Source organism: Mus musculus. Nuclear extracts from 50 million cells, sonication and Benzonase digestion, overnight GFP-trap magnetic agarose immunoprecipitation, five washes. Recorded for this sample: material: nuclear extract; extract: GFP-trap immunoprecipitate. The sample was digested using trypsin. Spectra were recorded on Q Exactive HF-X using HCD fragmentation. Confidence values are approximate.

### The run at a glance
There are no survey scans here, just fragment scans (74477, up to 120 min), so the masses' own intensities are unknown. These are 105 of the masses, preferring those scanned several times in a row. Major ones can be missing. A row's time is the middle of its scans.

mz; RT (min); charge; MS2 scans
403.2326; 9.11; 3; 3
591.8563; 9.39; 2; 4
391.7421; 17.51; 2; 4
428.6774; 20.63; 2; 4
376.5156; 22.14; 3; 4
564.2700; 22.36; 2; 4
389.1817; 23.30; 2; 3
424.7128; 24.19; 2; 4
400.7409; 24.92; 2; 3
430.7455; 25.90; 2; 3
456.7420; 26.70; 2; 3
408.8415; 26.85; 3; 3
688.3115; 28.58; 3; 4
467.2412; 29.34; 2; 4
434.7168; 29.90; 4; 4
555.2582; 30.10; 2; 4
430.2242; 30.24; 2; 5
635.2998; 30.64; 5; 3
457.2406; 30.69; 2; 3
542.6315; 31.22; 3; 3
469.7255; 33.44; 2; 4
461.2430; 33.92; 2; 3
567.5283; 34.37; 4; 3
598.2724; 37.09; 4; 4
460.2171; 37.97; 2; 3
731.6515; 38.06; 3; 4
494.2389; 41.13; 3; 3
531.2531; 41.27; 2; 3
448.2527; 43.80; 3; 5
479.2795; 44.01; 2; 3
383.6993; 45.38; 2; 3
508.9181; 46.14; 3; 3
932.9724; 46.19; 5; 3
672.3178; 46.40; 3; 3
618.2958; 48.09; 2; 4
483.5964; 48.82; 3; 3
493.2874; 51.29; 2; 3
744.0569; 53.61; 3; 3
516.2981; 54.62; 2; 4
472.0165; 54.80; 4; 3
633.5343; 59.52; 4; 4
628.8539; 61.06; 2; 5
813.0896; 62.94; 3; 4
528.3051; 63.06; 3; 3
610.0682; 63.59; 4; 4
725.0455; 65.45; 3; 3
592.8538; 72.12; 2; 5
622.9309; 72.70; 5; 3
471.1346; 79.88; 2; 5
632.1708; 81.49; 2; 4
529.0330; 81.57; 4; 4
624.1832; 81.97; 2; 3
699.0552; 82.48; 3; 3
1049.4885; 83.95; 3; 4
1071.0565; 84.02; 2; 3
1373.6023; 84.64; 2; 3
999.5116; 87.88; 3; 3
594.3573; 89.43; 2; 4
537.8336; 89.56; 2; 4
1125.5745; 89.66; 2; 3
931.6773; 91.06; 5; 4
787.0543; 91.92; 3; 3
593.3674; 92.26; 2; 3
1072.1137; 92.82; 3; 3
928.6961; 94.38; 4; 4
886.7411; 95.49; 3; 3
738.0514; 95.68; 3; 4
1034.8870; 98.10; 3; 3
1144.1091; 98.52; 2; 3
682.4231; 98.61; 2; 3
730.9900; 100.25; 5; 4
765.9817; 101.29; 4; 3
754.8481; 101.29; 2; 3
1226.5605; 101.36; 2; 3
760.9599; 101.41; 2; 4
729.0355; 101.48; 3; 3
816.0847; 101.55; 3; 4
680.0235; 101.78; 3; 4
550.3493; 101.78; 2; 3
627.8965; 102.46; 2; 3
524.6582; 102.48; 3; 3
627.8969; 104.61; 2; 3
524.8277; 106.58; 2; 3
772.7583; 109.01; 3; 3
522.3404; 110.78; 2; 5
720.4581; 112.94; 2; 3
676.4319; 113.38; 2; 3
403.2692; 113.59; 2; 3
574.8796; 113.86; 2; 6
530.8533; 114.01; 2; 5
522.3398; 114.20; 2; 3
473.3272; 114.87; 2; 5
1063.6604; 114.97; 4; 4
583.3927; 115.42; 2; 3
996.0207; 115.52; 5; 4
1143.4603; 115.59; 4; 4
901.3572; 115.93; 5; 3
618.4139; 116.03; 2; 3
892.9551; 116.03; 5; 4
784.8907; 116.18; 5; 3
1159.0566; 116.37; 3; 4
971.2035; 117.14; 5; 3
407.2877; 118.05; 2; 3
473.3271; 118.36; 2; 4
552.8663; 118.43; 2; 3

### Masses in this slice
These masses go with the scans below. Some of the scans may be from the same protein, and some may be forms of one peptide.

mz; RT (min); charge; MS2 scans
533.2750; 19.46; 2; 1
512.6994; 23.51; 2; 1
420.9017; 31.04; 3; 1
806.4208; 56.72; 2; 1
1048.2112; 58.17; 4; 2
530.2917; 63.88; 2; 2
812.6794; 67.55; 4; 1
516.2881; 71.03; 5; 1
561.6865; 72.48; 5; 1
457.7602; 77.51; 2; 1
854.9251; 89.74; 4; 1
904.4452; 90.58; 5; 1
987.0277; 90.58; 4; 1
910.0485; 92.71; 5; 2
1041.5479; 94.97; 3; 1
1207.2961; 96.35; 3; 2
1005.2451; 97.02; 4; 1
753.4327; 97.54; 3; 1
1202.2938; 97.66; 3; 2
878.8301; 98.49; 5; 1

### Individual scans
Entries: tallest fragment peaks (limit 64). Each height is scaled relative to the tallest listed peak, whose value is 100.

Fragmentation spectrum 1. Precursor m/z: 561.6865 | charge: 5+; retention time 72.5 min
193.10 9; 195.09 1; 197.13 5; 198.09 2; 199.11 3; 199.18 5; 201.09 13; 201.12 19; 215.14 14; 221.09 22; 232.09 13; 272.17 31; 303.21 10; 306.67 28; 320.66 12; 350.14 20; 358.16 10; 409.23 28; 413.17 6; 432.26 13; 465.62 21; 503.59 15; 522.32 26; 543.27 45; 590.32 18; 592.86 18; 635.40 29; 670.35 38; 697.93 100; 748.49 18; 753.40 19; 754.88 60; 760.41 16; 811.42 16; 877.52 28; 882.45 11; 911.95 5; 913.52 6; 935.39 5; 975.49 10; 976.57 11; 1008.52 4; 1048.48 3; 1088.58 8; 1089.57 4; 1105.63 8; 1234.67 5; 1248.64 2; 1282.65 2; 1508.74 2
Marked peaks: y2 +KR (303.21), y3 +E (432.26), y7 (975.49), y8 +L (1088.58), y10 +GH (1282.65), y12 +PE (1508.74), y12²⁺ (754.88), y12³⁺ (503.59), y13²⁺ +L (811.42), b4 (543.27), b5²⁺ +P (320.66), b6 +L (753.40), b7 +E (882.45), int(LED) (358.16)
Top hit: AREWPLETAELPEGHLEDWLEKR
Estimated probability: 0.99

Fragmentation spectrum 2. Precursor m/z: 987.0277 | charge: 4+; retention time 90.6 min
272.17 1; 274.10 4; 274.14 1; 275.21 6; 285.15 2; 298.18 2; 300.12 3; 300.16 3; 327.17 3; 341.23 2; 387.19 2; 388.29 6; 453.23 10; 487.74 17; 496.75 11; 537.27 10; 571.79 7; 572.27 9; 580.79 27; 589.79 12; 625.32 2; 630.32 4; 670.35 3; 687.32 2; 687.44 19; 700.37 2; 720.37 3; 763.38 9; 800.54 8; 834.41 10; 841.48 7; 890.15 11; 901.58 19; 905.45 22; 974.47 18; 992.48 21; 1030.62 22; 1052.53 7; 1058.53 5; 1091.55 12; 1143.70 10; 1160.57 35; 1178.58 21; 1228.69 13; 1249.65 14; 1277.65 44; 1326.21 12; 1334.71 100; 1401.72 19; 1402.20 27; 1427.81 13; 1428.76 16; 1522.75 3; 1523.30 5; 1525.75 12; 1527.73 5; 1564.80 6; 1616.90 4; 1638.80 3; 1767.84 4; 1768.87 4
Marked peaks: y2 +KK (275.21), y3 +L (388.29), y6 +GEI (687.44), y7 +I (800.54), y8 +T (901.58), y9 +E (1030.62), y10 +I (1143.70), y15 (1616.90), y23²⁺ (1228.69), y25²⁺ +PD (1334.71), y25³⁺ (890.15), b3 +ALR (341.23), b6 +TDY (720.37), b7 +N (834.41), b8 +A (905.45), b8²⁺ (453.23), b9 +S (992.48), b9²⁺ (496.75), b10 +V (1091.55), b11 +S (1178.58), b11²⁺ (589.79), b12 +V (1277.65), b27²⁺ (1401.72), b29²⁺ +IE (1522.75), y25-NH3²⁺ (1326.21), b9-H2O (974.47), b9-H2O²⁺ (487.74), b10-H2O²⁺ (537.27), b11-H2O (1160.57), b11-H2O²⁺ (580.79), b12-H2O²⁺ (630.32), a12 (1249.65), int(SAD) (274.10), int(SVS) (274.14), int(PDS) (300.12), int(ADI) (300.16)
Top hit: ALRTDYNASVSVPDSSGPERILSISADIETIGEILKK
Estimated probability: 0.90

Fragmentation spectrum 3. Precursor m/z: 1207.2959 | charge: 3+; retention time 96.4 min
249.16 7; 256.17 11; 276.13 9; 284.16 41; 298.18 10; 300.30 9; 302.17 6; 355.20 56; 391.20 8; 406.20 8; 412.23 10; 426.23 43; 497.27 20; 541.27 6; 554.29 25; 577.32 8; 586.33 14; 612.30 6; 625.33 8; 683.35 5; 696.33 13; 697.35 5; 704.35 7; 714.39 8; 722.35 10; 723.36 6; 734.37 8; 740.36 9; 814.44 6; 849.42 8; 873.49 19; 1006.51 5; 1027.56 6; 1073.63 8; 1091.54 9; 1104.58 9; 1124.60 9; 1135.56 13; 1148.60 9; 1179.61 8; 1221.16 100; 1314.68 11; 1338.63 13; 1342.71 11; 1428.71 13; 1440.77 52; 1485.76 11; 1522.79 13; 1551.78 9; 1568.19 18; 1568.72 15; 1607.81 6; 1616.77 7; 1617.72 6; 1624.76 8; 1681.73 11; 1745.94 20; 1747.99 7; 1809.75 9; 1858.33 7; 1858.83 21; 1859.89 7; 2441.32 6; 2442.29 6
Marked peaks: y10 (1027.56), y11 +P (1124.60), y17 (1745.94), y17²⁺ (873.49), y23 (2441.32), y23²⁺ (1221.16), y25²⁺ +GW (1342.71), y27²⁺ +PV (1440.77), b3 +TTV (302.17), b6 +FQY (740.36), b10 (1179.61), y11-NH3²⁺ (554.29), b3-H2O (284.16), b6-H2O (722.35), int(PSL) (298.18)
Top hit: TTVFQYPVGWPPMQELPPSLRAPPPGGWSVLSK
Estimated probability: 0.60

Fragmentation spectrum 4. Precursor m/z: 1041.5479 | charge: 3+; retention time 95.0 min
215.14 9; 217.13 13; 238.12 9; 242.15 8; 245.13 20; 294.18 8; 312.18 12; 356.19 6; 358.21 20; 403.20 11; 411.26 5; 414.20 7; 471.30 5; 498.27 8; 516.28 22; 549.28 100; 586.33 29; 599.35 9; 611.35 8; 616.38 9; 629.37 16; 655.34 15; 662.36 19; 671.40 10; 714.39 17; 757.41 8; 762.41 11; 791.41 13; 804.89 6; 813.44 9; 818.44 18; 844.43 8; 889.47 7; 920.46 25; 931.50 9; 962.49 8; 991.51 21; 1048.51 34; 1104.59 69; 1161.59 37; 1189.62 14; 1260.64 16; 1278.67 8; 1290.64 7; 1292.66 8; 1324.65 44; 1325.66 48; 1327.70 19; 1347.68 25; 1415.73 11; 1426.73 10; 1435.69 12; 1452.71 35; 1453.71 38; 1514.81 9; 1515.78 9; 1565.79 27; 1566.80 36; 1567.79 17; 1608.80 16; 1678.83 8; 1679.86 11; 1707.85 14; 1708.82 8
Marked peaks: y5 (616.38), y7 +SD (818.44), y10 +EEI (1189.62), y11 +A (1260.64), y12 +S (1347.68), y14 +NF (1608.80), y14²⁺ (804.89), y15 +V (1707.85), b7 (844.43), b8 +F (991.51), b9 +I (1104.59), b13 (1514.81), y5-NH3 (599.35), y6-NH3 (714.39), b25-NH3²⁺ (1415.73), int(IIM) (358.21), int(PTIV) (411.26)
Top hit: SIIMRENFIPTIVNFSAEEISDAIREK
Estimated probability: 0.90

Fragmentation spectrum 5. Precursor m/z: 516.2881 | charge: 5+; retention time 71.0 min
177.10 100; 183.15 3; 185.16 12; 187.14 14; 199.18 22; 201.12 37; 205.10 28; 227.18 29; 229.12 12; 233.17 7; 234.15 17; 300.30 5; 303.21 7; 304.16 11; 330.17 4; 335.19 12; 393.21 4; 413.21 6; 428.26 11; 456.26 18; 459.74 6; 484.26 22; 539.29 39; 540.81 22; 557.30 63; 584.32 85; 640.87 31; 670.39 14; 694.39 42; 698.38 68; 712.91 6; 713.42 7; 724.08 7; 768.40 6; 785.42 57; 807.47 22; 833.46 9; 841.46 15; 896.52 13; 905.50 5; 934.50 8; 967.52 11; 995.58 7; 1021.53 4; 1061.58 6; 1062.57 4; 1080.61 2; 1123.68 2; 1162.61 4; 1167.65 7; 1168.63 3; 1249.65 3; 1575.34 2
Marked peaks: y3 +EHK (413.21), y8 (995.58), y9 +K (1123.68), y12²⁺ +SVD (712.91), y16²⁺ (905.50), b2 +GF (205.10), b7 (768.40), b8 +K (896.52), b16²⁺ (841.46), a2 (177.10), y12²⁺+i (713.42)
Top hit: GFGFVLFKDAASVDKVLELKEHK
Estimated probability: 0.90

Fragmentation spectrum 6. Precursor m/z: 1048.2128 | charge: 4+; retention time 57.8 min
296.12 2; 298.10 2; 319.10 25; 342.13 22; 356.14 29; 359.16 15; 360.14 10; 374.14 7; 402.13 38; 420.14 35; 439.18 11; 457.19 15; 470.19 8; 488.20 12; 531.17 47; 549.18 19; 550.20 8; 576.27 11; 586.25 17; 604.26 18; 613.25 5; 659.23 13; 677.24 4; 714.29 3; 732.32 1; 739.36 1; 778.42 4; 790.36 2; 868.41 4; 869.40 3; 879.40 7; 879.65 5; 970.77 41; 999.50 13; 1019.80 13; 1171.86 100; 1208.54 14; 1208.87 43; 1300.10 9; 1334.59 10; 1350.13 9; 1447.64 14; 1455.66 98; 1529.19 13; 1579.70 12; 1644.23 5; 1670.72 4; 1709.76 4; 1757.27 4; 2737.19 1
Marked peaks: y6 (778.42), y13 (1579.70), y13²⁺ (790.36), y14²⁺ +R (868.41), y23²⁺ (1350.13), y25²⁺ +PN (1455.66), y25³⁺ (970.77), y26²⁺ +F (1529.19), y26³⁺ (1019.80), y28²⁺ +ET (1644.23), y30²⁺ +PE (1757.27), y30³⁺ (1171.86), b2 +[+42.0106]-M[+15.9949]E (319.10), b3 +T (420.14), b4 +E (549.18), b5 +Q (677.24), b3-CH4SO (356.14), b3-H2O (402.13), b4-H2O (531.17), b5-CH4SO (613.25), b5-H2O (659.23), int(ETE-H2O) (342.13), int(TEQ) (359.16), int(ETE) (360.14), int(PEET) (457.19), int(ETEQ) (488.20), int(PEETF) (604.26)
Top hit: [+42.0106]-M[+15.9949]ETEQPEETFPNTETNGEFGKRPAEDMEEEQAFKR
Estimated probability: 0.90

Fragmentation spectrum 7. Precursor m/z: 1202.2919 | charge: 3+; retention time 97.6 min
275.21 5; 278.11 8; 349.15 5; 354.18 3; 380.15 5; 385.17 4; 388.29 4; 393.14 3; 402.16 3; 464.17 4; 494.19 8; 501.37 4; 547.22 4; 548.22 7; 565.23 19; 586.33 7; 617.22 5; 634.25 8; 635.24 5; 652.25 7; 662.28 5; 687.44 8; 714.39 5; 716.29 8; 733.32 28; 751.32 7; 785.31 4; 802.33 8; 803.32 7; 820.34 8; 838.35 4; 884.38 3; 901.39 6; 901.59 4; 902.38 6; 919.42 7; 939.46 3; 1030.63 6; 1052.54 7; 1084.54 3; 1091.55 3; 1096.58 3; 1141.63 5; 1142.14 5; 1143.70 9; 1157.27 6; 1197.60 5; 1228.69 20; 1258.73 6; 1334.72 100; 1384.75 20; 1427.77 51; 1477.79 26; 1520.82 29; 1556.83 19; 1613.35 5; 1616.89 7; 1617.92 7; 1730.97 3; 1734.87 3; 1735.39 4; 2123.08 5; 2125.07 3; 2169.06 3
Compared with scan 2, the neutral mass is about 340.23 Da lighter. The peaks in common include that scan's y2, y3, y6, y9, y10, y15, y23²⁺ and y25²⁺. Moved by the same mass: scan 2's b6 to 380.15 (b3 here), b7 to 494.19 (b4 here), b8 to 565.23 (b5 here), b9 to 652.25 (b6 here), b10 to 751.32 (b7 here).
Marked peaks: y2 +KK (275.21), y3 +L (388.29), y4 +I (501.37), y6 +GE (687.44), y9 +ETI (1030.63), y10 +I (1143.70), y11 +D (1258.73), y15 (1616.89), y23²⁺ (1228.69), y25²⁺ +PD (1334.72), y27²⁺ +SV (1427.77), y29²⁺ +SV (1520.82), y31²⁺ +NA (1613.35), b3 +TDY (380.15), b4 +N (494.19), b5 +A (565.23), b6 +S (652.25), b7 +V (751.32), b8 +S (838.35), b5-H2O (547.22), b6-H2O (634.25), b6-NH3 (635.24), b7-H2O (733.32), b8-H2O (820.34), b9-H2O (919.42), int(YN) (278.11), int(YNA) (349.15), int(DYN) (393.14), int(DYNA) (464.17)
Top hit: TDYNASVSVPDSSGPERILSISADIETIGEILKK
Estimated probability: 0.90

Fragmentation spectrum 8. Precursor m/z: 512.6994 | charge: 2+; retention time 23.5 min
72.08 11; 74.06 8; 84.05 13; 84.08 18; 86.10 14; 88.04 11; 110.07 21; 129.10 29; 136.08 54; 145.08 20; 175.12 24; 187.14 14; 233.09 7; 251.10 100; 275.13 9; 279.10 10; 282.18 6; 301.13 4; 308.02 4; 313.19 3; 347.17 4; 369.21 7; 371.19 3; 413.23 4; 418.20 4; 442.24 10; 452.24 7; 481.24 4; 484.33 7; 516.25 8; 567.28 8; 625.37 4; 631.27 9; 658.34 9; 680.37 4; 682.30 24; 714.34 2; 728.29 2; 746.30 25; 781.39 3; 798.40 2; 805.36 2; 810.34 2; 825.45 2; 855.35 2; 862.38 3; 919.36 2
Marked peaks: y2 +PR[+10.0083] (282.18), y3 +S (369.21), y4 +M[+15.9949] (516.25), y5 +D (631.27), y6 +D (746.30), b2 +DY (279.10), y6-CH4SO (682.30), y6-H2O (728.29), a1 (88.04), a2 (251.10), Imm-Y (136.08)
Top hit: DYDDM[+15.9949]SPR[+10.0083]
Estimated probability: 0.99

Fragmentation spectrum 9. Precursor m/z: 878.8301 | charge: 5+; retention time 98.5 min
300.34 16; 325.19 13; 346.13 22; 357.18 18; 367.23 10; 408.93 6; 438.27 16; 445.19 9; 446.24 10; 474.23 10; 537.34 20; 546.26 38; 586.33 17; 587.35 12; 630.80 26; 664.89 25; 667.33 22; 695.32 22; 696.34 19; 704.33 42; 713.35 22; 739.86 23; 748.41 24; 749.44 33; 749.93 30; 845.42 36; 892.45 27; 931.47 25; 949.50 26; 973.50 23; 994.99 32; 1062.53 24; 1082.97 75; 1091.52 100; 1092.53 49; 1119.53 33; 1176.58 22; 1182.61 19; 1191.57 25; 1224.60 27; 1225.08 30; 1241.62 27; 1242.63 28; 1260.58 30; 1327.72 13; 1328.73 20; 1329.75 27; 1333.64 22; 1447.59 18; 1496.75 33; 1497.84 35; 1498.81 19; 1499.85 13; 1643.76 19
Marked peaks: y6 (748.41), y9 +PMD (1091.52), y9²⁺ (546.26), y11 +EL (1333.64), y11²⁺ (667.33), y14²⁺ +ENI (845.42), y17²⁺ +GEI (994.99), b10 (973.50), b20²⁺ (1092.53), b21-NH3²⁺ (1119.53), int(SEE) (346.13), int(IEN) (357.18)
Top hit: VFVGGLSPDTSEEQIKEYFGAFGEIENIELPMDTKTNER
Estimated probability: 0.60

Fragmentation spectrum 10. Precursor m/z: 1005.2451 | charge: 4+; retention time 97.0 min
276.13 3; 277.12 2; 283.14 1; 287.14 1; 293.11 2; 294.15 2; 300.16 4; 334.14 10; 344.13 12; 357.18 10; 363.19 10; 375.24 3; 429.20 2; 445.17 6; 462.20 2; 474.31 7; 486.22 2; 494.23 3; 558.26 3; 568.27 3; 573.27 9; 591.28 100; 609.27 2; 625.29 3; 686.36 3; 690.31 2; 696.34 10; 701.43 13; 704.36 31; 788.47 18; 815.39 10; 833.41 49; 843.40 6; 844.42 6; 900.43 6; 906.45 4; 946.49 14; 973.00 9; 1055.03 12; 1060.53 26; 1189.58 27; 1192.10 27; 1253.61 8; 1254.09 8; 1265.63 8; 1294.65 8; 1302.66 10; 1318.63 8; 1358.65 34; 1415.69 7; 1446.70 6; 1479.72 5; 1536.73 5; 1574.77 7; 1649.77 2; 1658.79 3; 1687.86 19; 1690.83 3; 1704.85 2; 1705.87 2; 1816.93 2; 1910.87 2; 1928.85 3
Marked peaks: y3 +DTK (363.19), y4 +M (494.23), y5 +P (591.28), y6 +L (704.36), y7 +E (833.41), y8 +I (946.49), y9 +N (1060.53), y10 +E (1189.58), y11 +I (1302.66), y21³⁺ (815.39), y24²⁺ +EEQ (1415.69), b3 +KVF (375.24), b4 +V (474.31), b7 +GGL (701.43), b8 +S (788.47), b14 (1446.70), b15 +Q (1574.77), b16 +I (1687.86), b16²⁺ (844.42), b18²⁺ +KE (973.00), b22²⁺ (1192.10), b23²⁺ +F (1265.63), b25²⁺ +GE (1358.65), b27²⁺ +IE (1479.72), b28²⁺ +N (1536.73), y5-H2O (573.27), y5-H2O²⁺ (287.14), y6-H2O (686.36), int(FGA) (276.13), int(EY) (293.11), int(GEI) (300.16), int(FGE) (334.14), int(PMD) (344.13), int(IEN) (357.18), int(GEIE) (429.20), int(PMDT) (445.17), int(EIEN) (486.22)
Top hit: KVFVGGLSPDTSEEQIKEYFGAFGEIENIELPMDTK
Estimated probability: 0.99

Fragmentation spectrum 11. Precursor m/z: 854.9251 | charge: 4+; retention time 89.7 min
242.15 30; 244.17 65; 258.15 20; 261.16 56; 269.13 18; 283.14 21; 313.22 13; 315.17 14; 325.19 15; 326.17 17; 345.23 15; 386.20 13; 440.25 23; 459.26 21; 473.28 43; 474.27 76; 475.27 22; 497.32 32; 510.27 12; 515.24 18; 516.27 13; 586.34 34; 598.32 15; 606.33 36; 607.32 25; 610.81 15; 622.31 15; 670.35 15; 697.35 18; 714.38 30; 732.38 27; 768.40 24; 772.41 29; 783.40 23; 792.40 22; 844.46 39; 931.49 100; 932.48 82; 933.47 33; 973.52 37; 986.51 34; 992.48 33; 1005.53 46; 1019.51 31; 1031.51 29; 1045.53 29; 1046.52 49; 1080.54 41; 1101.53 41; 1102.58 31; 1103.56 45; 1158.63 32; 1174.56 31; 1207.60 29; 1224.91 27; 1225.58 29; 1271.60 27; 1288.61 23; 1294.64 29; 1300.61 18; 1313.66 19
Marked peaks: y2 +PK (244.17), y4 +SQ (459.26), y5 +F (606.33), y8 +PEV (931.49), y9 +D (1046.52), y10 +Q (1174.56), y11 +N (1288.61), y19²⁺ (1101.53), b3 +AAV (242.15), b11 (1031.51), y9-NH3²⁺ (515.24), y11-NH3 (1271.60), b9-H2O (783.40), int(AVS) (258.15), int(LSN) (315.17), int(PEV) (326.17), int(PTLQ) (440.25)
Top hit: AAVSASLSNMVLAPTLQSMQQNQDPEVFSQPK
Estimated probability: 0.90

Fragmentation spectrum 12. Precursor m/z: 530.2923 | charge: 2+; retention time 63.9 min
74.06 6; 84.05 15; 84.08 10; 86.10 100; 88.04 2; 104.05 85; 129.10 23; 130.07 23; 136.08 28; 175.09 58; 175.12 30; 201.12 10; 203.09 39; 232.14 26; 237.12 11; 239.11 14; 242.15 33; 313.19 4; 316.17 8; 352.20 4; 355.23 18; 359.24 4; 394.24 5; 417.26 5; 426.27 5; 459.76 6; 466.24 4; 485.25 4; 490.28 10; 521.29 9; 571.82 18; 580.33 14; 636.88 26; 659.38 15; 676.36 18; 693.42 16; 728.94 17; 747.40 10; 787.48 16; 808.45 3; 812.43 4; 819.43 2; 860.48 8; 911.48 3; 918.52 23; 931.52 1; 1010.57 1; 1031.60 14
Marked peaks: y1 +R (175.12), y3 +IA (359.24), y4 +M (490.28), y5 +W (676.36), y6 +A (747.40), y7 +L (860.48), y8 +A (931.52), b3 +QAL (313.19), parent-H2O²⁺ (521.29), int(MIA) (316.17), Imm-Q-NH3 (84.05), Imm-L/I (86.10), Imm-M (104.05)
Top hit: QALAWMIAR
Estimated probability: 0.99

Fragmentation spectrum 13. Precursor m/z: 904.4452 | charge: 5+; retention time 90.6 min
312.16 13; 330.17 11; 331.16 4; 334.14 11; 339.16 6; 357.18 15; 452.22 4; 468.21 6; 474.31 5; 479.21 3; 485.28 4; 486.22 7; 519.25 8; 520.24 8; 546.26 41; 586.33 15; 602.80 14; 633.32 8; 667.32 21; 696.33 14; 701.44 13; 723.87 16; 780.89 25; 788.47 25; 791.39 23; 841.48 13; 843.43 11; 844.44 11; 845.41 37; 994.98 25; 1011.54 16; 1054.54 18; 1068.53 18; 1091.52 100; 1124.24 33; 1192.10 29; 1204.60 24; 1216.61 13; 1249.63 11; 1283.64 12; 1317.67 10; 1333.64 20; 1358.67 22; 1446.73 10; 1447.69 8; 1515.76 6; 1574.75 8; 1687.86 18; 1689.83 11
Relative to scan 10, this peptide measures about 500.24 Da heavier. Shared peaks include scan 10's b4, b7, b8, b14, b15, b16, b22²⁺ and b25²⁺. Moved by the same mass: that scan's y5 to 1091.52 (y9 here), y6 to 1204.60 (y10 here), y7 to 1333.64 (y11 here), y10 to 1689.83 (y14 here).
Marked peaks: y4 (519.25), y9 (1091.52), y9²⁺ (546.26), y10 +L (1204.60), y10²⁺ (602.80), y11 +E (1333.64), y11²⁺ (667.32), y13²⁺ +NI (780.89), y14 +E (1689.83), y14²⁺ (845.41), y17²⁺ +GEI (994.98), y18²⁺ +F (1068.53), b4 (474.31), b7 +GGL (701.44), b8 +S (788.47), b13 (1317.67), b14 +E (1446.73), b14²⁺ (723.87), b15 +Q (1574.75), b16 +I (1687.86), b16²⁺ (844.44), b19²⁺ +KEY (1054.54), b22²⁺ +FGA (1192.10), b25²⁺ +FGE (1358.67), int(FGE) (334.14), int(IEN-H2O) (339.16), int(IEN) (357.18)
Top hit: KVFVGGLSPDTSEEQIKEYFGAFGEIENIELPMDTKTNER
Estimated probability: 0.90

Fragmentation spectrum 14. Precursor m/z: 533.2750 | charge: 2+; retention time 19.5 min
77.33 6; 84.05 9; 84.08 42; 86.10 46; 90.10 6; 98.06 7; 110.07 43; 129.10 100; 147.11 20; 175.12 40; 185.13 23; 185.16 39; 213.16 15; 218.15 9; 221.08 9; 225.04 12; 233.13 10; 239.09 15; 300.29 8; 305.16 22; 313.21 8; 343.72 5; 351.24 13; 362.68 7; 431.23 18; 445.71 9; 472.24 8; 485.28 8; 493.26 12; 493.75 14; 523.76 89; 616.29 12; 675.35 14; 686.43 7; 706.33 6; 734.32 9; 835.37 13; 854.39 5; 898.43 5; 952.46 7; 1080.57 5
Marked peaks: y1 +R[+10.0083] (185.13), y2 +R[+10.0083] (351.24), y4²⁺ +EE (305.16), y5²⁺ +D (362.68), y7 +VE (952.46), b2 +LV (213.16), y5-H2O (706.33), y6-H2O (835.37), a2 (185.16), Imm-E-H2O (84.05), Imm-L/I (86.10)
Top hit: LVEDEER[+10.0083]R[+10.0083]
Estimated probability: 0.99

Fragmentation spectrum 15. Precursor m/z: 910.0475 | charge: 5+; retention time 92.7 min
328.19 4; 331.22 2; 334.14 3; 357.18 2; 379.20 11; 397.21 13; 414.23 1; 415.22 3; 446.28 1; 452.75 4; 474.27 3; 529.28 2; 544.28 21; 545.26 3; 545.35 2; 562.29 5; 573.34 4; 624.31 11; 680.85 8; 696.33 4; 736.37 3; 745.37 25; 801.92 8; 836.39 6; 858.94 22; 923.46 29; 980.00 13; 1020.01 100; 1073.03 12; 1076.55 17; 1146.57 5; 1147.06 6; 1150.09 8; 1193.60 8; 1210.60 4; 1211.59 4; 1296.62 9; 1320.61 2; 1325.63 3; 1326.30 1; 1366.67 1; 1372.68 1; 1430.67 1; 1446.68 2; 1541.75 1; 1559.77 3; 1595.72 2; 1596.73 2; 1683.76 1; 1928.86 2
Marked peaks: y2 +RR (331.22), y7²⁺ (452.75), y10²⁺ +PMD (624.31), y11²⁺ +L (680.85), y12²⁺ +E (745.37), y13²⁺ +I (801.92), y14²⁺ +N (858.94), y15²⁺ +E (923.46), y16²⁺ +I (980.00), y18²⁺ +GE (1073.03), y19²⁺ +F (1146.57), y21²⁺ +GA (1210.60), b6 (573.34), b14 (1446.68), b15 +I (1559.77), y12-H2O²⁺ (736.37), b15-H2O (1541.75), int(FGE) (334.14), int(IEN) (357.18)
Top hit: VFVGGLSPDTSEEQIKEYFGAFGEIENIELPMDTKTNERR
Estimated probability: 0.90

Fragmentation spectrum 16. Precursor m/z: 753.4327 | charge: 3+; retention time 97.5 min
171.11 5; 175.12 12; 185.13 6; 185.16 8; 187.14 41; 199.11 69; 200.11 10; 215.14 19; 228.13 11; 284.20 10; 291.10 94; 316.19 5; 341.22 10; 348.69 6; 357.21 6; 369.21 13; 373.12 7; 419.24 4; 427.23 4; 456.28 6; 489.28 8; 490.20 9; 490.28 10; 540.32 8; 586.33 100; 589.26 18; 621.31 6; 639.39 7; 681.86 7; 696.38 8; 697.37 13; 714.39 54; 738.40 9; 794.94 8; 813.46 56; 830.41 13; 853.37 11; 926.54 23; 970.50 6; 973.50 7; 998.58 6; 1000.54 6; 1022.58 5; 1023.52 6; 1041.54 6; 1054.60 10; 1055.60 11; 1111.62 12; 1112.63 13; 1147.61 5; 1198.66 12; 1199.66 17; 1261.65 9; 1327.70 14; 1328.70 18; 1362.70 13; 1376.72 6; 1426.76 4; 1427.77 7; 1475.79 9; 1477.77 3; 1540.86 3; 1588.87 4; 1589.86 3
Marked peaks: y9 (1000.54), y10 +F (1147.61), y11 +N (1261.65), y12 +T (1362.70), y12²⁺ (681.86), y13 +L (1475.79), y13²⁺ (738.40), y14 +I (1588.87), y14²⁺ (794.94), y19²⁺ (1022.58), b2 +TL (215.14), b3 +T (316.19), b4-H2O (369.21), a2 (187.14)
Top hit: TLTAIAVILTNFDDGRPLLSK
Estimated probability: 0.90

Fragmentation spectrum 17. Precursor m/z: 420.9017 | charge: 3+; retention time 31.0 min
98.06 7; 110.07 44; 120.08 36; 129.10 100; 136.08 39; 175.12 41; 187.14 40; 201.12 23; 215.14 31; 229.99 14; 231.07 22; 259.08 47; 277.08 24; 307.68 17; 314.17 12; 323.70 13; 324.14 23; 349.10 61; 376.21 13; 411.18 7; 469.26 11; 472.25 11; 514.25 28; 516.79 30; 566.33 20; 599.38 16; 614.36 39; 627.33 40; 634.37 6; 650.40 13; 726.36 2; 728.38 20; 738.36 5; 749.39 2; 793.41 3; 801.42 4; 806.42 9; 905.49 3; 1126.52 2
Marked peaks: y5 (634.37), y6 +D (749.39), y7 +G (806.42), y8 +V (905.49), b6 (627.33), b7 +T (728.38)
Top hit: IIEVGDTPK[+8.0142]DR[+10.0083]
Estimated probability: 0.45

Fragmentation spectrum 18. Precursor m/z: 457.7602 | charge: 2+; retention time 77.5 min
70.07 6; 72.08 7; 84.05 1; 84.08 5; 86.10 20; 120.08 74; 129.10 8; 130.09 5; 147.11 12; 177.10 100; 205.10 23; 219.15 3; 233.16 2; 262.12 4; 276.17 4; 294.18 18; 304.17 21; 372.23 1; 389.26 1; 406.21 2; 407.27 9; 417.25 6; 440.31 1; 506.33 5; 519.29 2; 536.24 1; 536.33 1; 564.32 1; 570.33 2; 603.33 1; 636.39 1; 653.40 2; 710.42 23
Marked peaks: y1 +K (147.11), y2 +F (294.18), y3 +L (407.27), y4 +V (506.33), y5 +F (653.40), y6 +G (710.42), b2 +GF (205.10), b3 +G (262.12), y1-H2O (129.10), y1-NH3 (130.09), y2-H2O (276.17), y3-H2O (389.26), b6-H2O (603.33), a2 (177.10), int(GFV) (304.17), int(GFVL) (417.25), Imm-V (72.08), Imm-K-NH3 (84.08), Imm-L/I (86.10), Imm-F (120.08)
Top hit: GFGFVLFK
Estimated probability: 0.99

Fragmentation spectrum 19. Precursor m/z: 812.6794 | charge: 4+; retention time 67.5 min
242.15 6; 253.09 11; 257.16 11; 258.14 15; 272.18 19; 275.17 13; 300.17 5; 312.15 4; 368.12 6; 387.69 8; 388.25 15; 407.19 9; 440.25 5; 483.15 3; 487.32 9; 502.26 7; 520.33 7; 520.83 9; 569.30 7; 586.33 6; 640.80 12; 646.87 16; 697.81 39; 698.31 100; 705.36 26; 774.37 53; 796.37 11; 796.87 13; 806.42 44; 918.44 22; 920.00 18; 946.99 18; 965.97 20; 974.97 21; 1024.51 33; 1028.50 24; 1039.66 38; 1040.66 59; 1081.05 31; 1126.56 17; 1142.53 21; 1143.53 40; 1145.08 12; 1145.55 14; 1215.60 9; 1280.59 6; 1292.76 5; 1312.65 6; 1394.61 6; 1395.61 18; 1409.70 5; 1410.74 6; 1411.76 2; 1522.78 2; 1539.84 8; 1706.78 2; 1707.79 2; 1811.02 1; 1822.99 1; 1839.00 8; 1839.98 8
Marked peaks: y7 (774.37), y7²⁺ (387.69), y9²⁺ +TK (502.26), y11 +PD (1215.60), y12 +P (1312.65), y13 +P (1409.70), y13²⁺ (705.36), y14 +L (1522.78), b2 +WI (300.17), b15 (1839.00), b15²⁺ (920.00), a2 (272.18)
Top hit: WIEDVKDSQLRELLLPPPDTKPGQTESR
Estimated probability: 0.90

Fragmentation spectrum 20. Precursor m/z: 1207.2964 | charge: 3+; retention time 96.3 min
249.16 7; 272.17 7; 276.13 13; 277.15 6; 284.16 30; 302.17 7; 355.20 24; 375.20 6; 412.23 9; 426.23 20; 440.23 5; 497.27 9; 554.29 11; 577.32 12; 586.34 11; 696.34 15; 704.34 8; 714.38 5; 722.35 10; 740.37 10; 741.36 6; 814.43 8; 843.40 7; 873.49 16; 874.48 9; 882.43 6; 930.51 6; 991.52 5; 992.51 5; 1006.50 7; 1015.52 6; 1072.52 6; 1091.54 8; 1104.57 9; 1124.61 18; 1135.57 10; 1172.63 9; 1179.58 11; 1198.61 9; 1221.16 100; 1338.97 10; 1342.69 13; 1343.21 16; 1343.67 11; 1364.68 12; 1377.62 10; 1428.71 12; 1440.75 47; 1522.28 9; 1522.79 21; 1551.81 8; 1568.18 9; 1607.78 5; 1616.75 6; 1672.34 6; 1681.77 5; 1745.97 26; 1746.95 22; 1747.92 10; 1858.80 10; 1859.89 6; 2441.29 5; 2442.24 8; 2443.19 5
Marked peaks: y9 (930.51), y11 +PP (1124.61), y17 (1745.97), y17²⁺ (873.49), y22²⁺ (1172.63), y23 +P (2441.29), y23²⁺ (1221.16), y25²⁺ +GW (1342.69), y27²⁺ +PV (1440.75), y28²⁺ +Y (1522.28), b3 +TTV (302.17), b6 +FQY (740.37), b10 (1179.58), y11-NH3²⁺ (554.29), b3-H2O (284.16), b6-H2O (722.35), int(FQ) (276.13), int(VFQ) (375.20), int(PVGW) (440.23), int(PPMQEL) (696.34), y28²⁺+i (1522.79)
Top hit: TTVFQYPVGWPPMQELPPSLRAPPPGGWSVLSK
Estimated probability: 0.90

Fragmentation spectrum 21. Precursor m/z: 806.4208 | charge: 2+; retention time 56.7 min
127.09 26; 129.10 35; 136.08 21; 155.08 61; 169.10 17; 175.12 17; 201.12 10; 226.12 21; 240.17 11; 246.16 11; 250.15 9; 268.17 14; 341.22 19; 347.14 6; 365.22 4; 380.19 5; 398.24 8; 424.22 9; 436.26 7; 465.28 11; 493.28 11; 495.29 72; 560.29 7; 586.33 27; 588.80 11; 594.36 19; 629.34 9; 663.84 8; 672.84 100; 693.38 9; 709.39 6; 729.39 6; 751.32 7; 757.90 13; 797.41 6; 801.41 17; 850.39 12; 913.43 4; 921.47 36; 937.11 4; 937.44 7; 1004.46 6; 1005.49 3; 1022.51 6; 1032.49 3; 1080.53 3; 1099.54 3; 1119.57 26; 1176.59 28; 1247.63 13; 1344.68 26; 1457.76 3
Marked peaks: y3 +PPK (341.22), y4 +G (398.24), y5 +P (495.29), y6 +V (594.36), y7 +D (709.39), y9 +PD (921.47), y10 +T (1022.51), y11 +P (1119.57), y11²⁺ (560.29), y12 +G (1176.59), y12²⁺ (588.80), y13 +A (1247.63), y14 +P (1344.68), y14²⁺ (672.84), y15 +L (1457.76), y15²⁺ (729.39), b2 +GP (155.08), b3 +L (268.17), b4 +P (365.22), b5 +A (436.26), b6 +G (493.28), y1-H2O (129.10), y10-NH3 (1005.49), y14-H2O²⁺ (663.84), b3-H2O (250.15), b12-H2O (1099.54), a2 (127.09), a3 (240.17), a6 (465.28), int(PA) (169.10), int(PAG) (226.12), int(PAGPT) (424.22)
Top hit: GPLPAGPTPDDVPGPPK
Estimated probability: 0.99

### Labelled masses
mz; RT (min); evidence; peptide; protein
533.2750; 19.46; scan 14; LVEDEER[+10.0083]R[+10.0083]; Dync1h1
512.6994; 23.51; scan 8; DYDDM[+15.9949]SPR[+10.0083]; Hnrnpk
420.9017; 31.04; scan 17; IIEVGDTPK[+8.0142]DR[+10.0083] (only a guess); Sec61a1 (or a close relative), if the peptide is right
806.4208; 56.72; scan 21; GPLPAGPTPDDVPGPPK; Fbxl19
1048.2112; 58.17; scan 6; [+42.0106]-M[+15.9949]ETEQPEETFPNTETNGEFGKRPAEDMEEEQAFKR; Hnrnpk
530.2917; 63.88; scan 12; QALAWMIAR; Hltf
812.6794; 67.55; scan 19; WIEDVKDSQLRELLLPPPDTKPGQTESR; Fbxl19
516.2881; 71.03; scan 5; GFGFVLFKDAASVDKVLELKEHK; Hnrnpdl
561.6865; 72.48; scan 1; AREWPLETAELPEGHLEDWLEKR; Zmat5
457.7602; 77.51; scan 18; GFGFVLFK; Hnrnpdl (or a close relative)
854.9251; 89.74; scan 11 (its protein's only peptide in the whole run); AAVSASLSNMVLAPTLQSMQQNQDPEVFSQPK; Dcp1a (rests on one peptide)
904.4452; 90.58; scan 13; KVFVGGLSPDTSEEQIKEYFGAFGEIENIELPMDTKTNER; Hnrnpdl
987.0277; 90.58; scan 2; ALRTDYNASVSVPDSSGPERILSISADIETIGEILKK; Hnrnpk
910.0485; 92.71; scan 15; VFVGGLSPDTSEEQIKEYFGAFGEIENIELPMDTKTNERR; Hnrnpdl
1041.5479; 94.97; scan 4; SIIMRENFIPTIVNFSAEEISDAIREK; Dync1h1
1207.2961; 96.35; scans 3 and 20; TTVFQYPVGWPPMQELPPSLRAPPPGGWSVLSK; Zmat5
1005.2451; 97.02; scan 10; KVFVGGLSPDTSEEQIKEYFGAFGEIENIELPMDTK; Hnrnpdl
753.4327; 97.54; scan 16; TLTAIAVILTNFDDGRPLLSK; Hltf
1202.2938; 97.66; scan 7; TDYNASVSVPDSSGPERILSISADIETIGEILKK; Hnrnpk
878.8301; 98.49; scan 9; VFVGGLSPDTSEEQIKEYFGAFGEIENIELPMDTKTNER (uncertain); Hnrnpdl, if the peptide is right

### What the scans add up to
- Scans 1 and 20: 2 peptides of Zinc finger matrin-type protein 5 (Zmat5, Q9CQR5). These scans cover residues 95-117 and 134-166 of its 170 residues. Scan 3 may belong here too.
- Scans 2, 6, 7 and 8: 4 peptides of Heterogeneous nuclear ribonucleoprotein K (Hnrnpk, P61979). These scans cover residues 1-35, 67-103 and 279-286 of its 463 residues.
- Scans 4 and 14: 2 peptides of Cytoplasmic dynein 1 heavy chain 1 (Dync1h1, Q9JHU4). These scans cover residues 2835-2842 and 3338-3364 of its 4644 residues.
- Scans 5, 10, 13, 15 and 18: 5 peptides of Heterogeneous nuclear ribonucleoprotein D-like (Hnrnpdl, Q9Z130). These scans cover residues 71-93 and 115-155 of its 301 residues. 1 of the peptides could also come from a close relative. Scan 9 may belong here too.
- Scans 12 and 16: 2 peptides of Helicase-like transcription factor (Hltf, Q6PCN7). These scans cover residues 246-254 and 301-321 of its 1003 residues.
- Scans 19 and 21: 2 peptides of F-box/LRR-repeat protein 19 (Fbxl19, Q6PB97). These scans cover residues 177-193 and 521-548 of its 674 residues.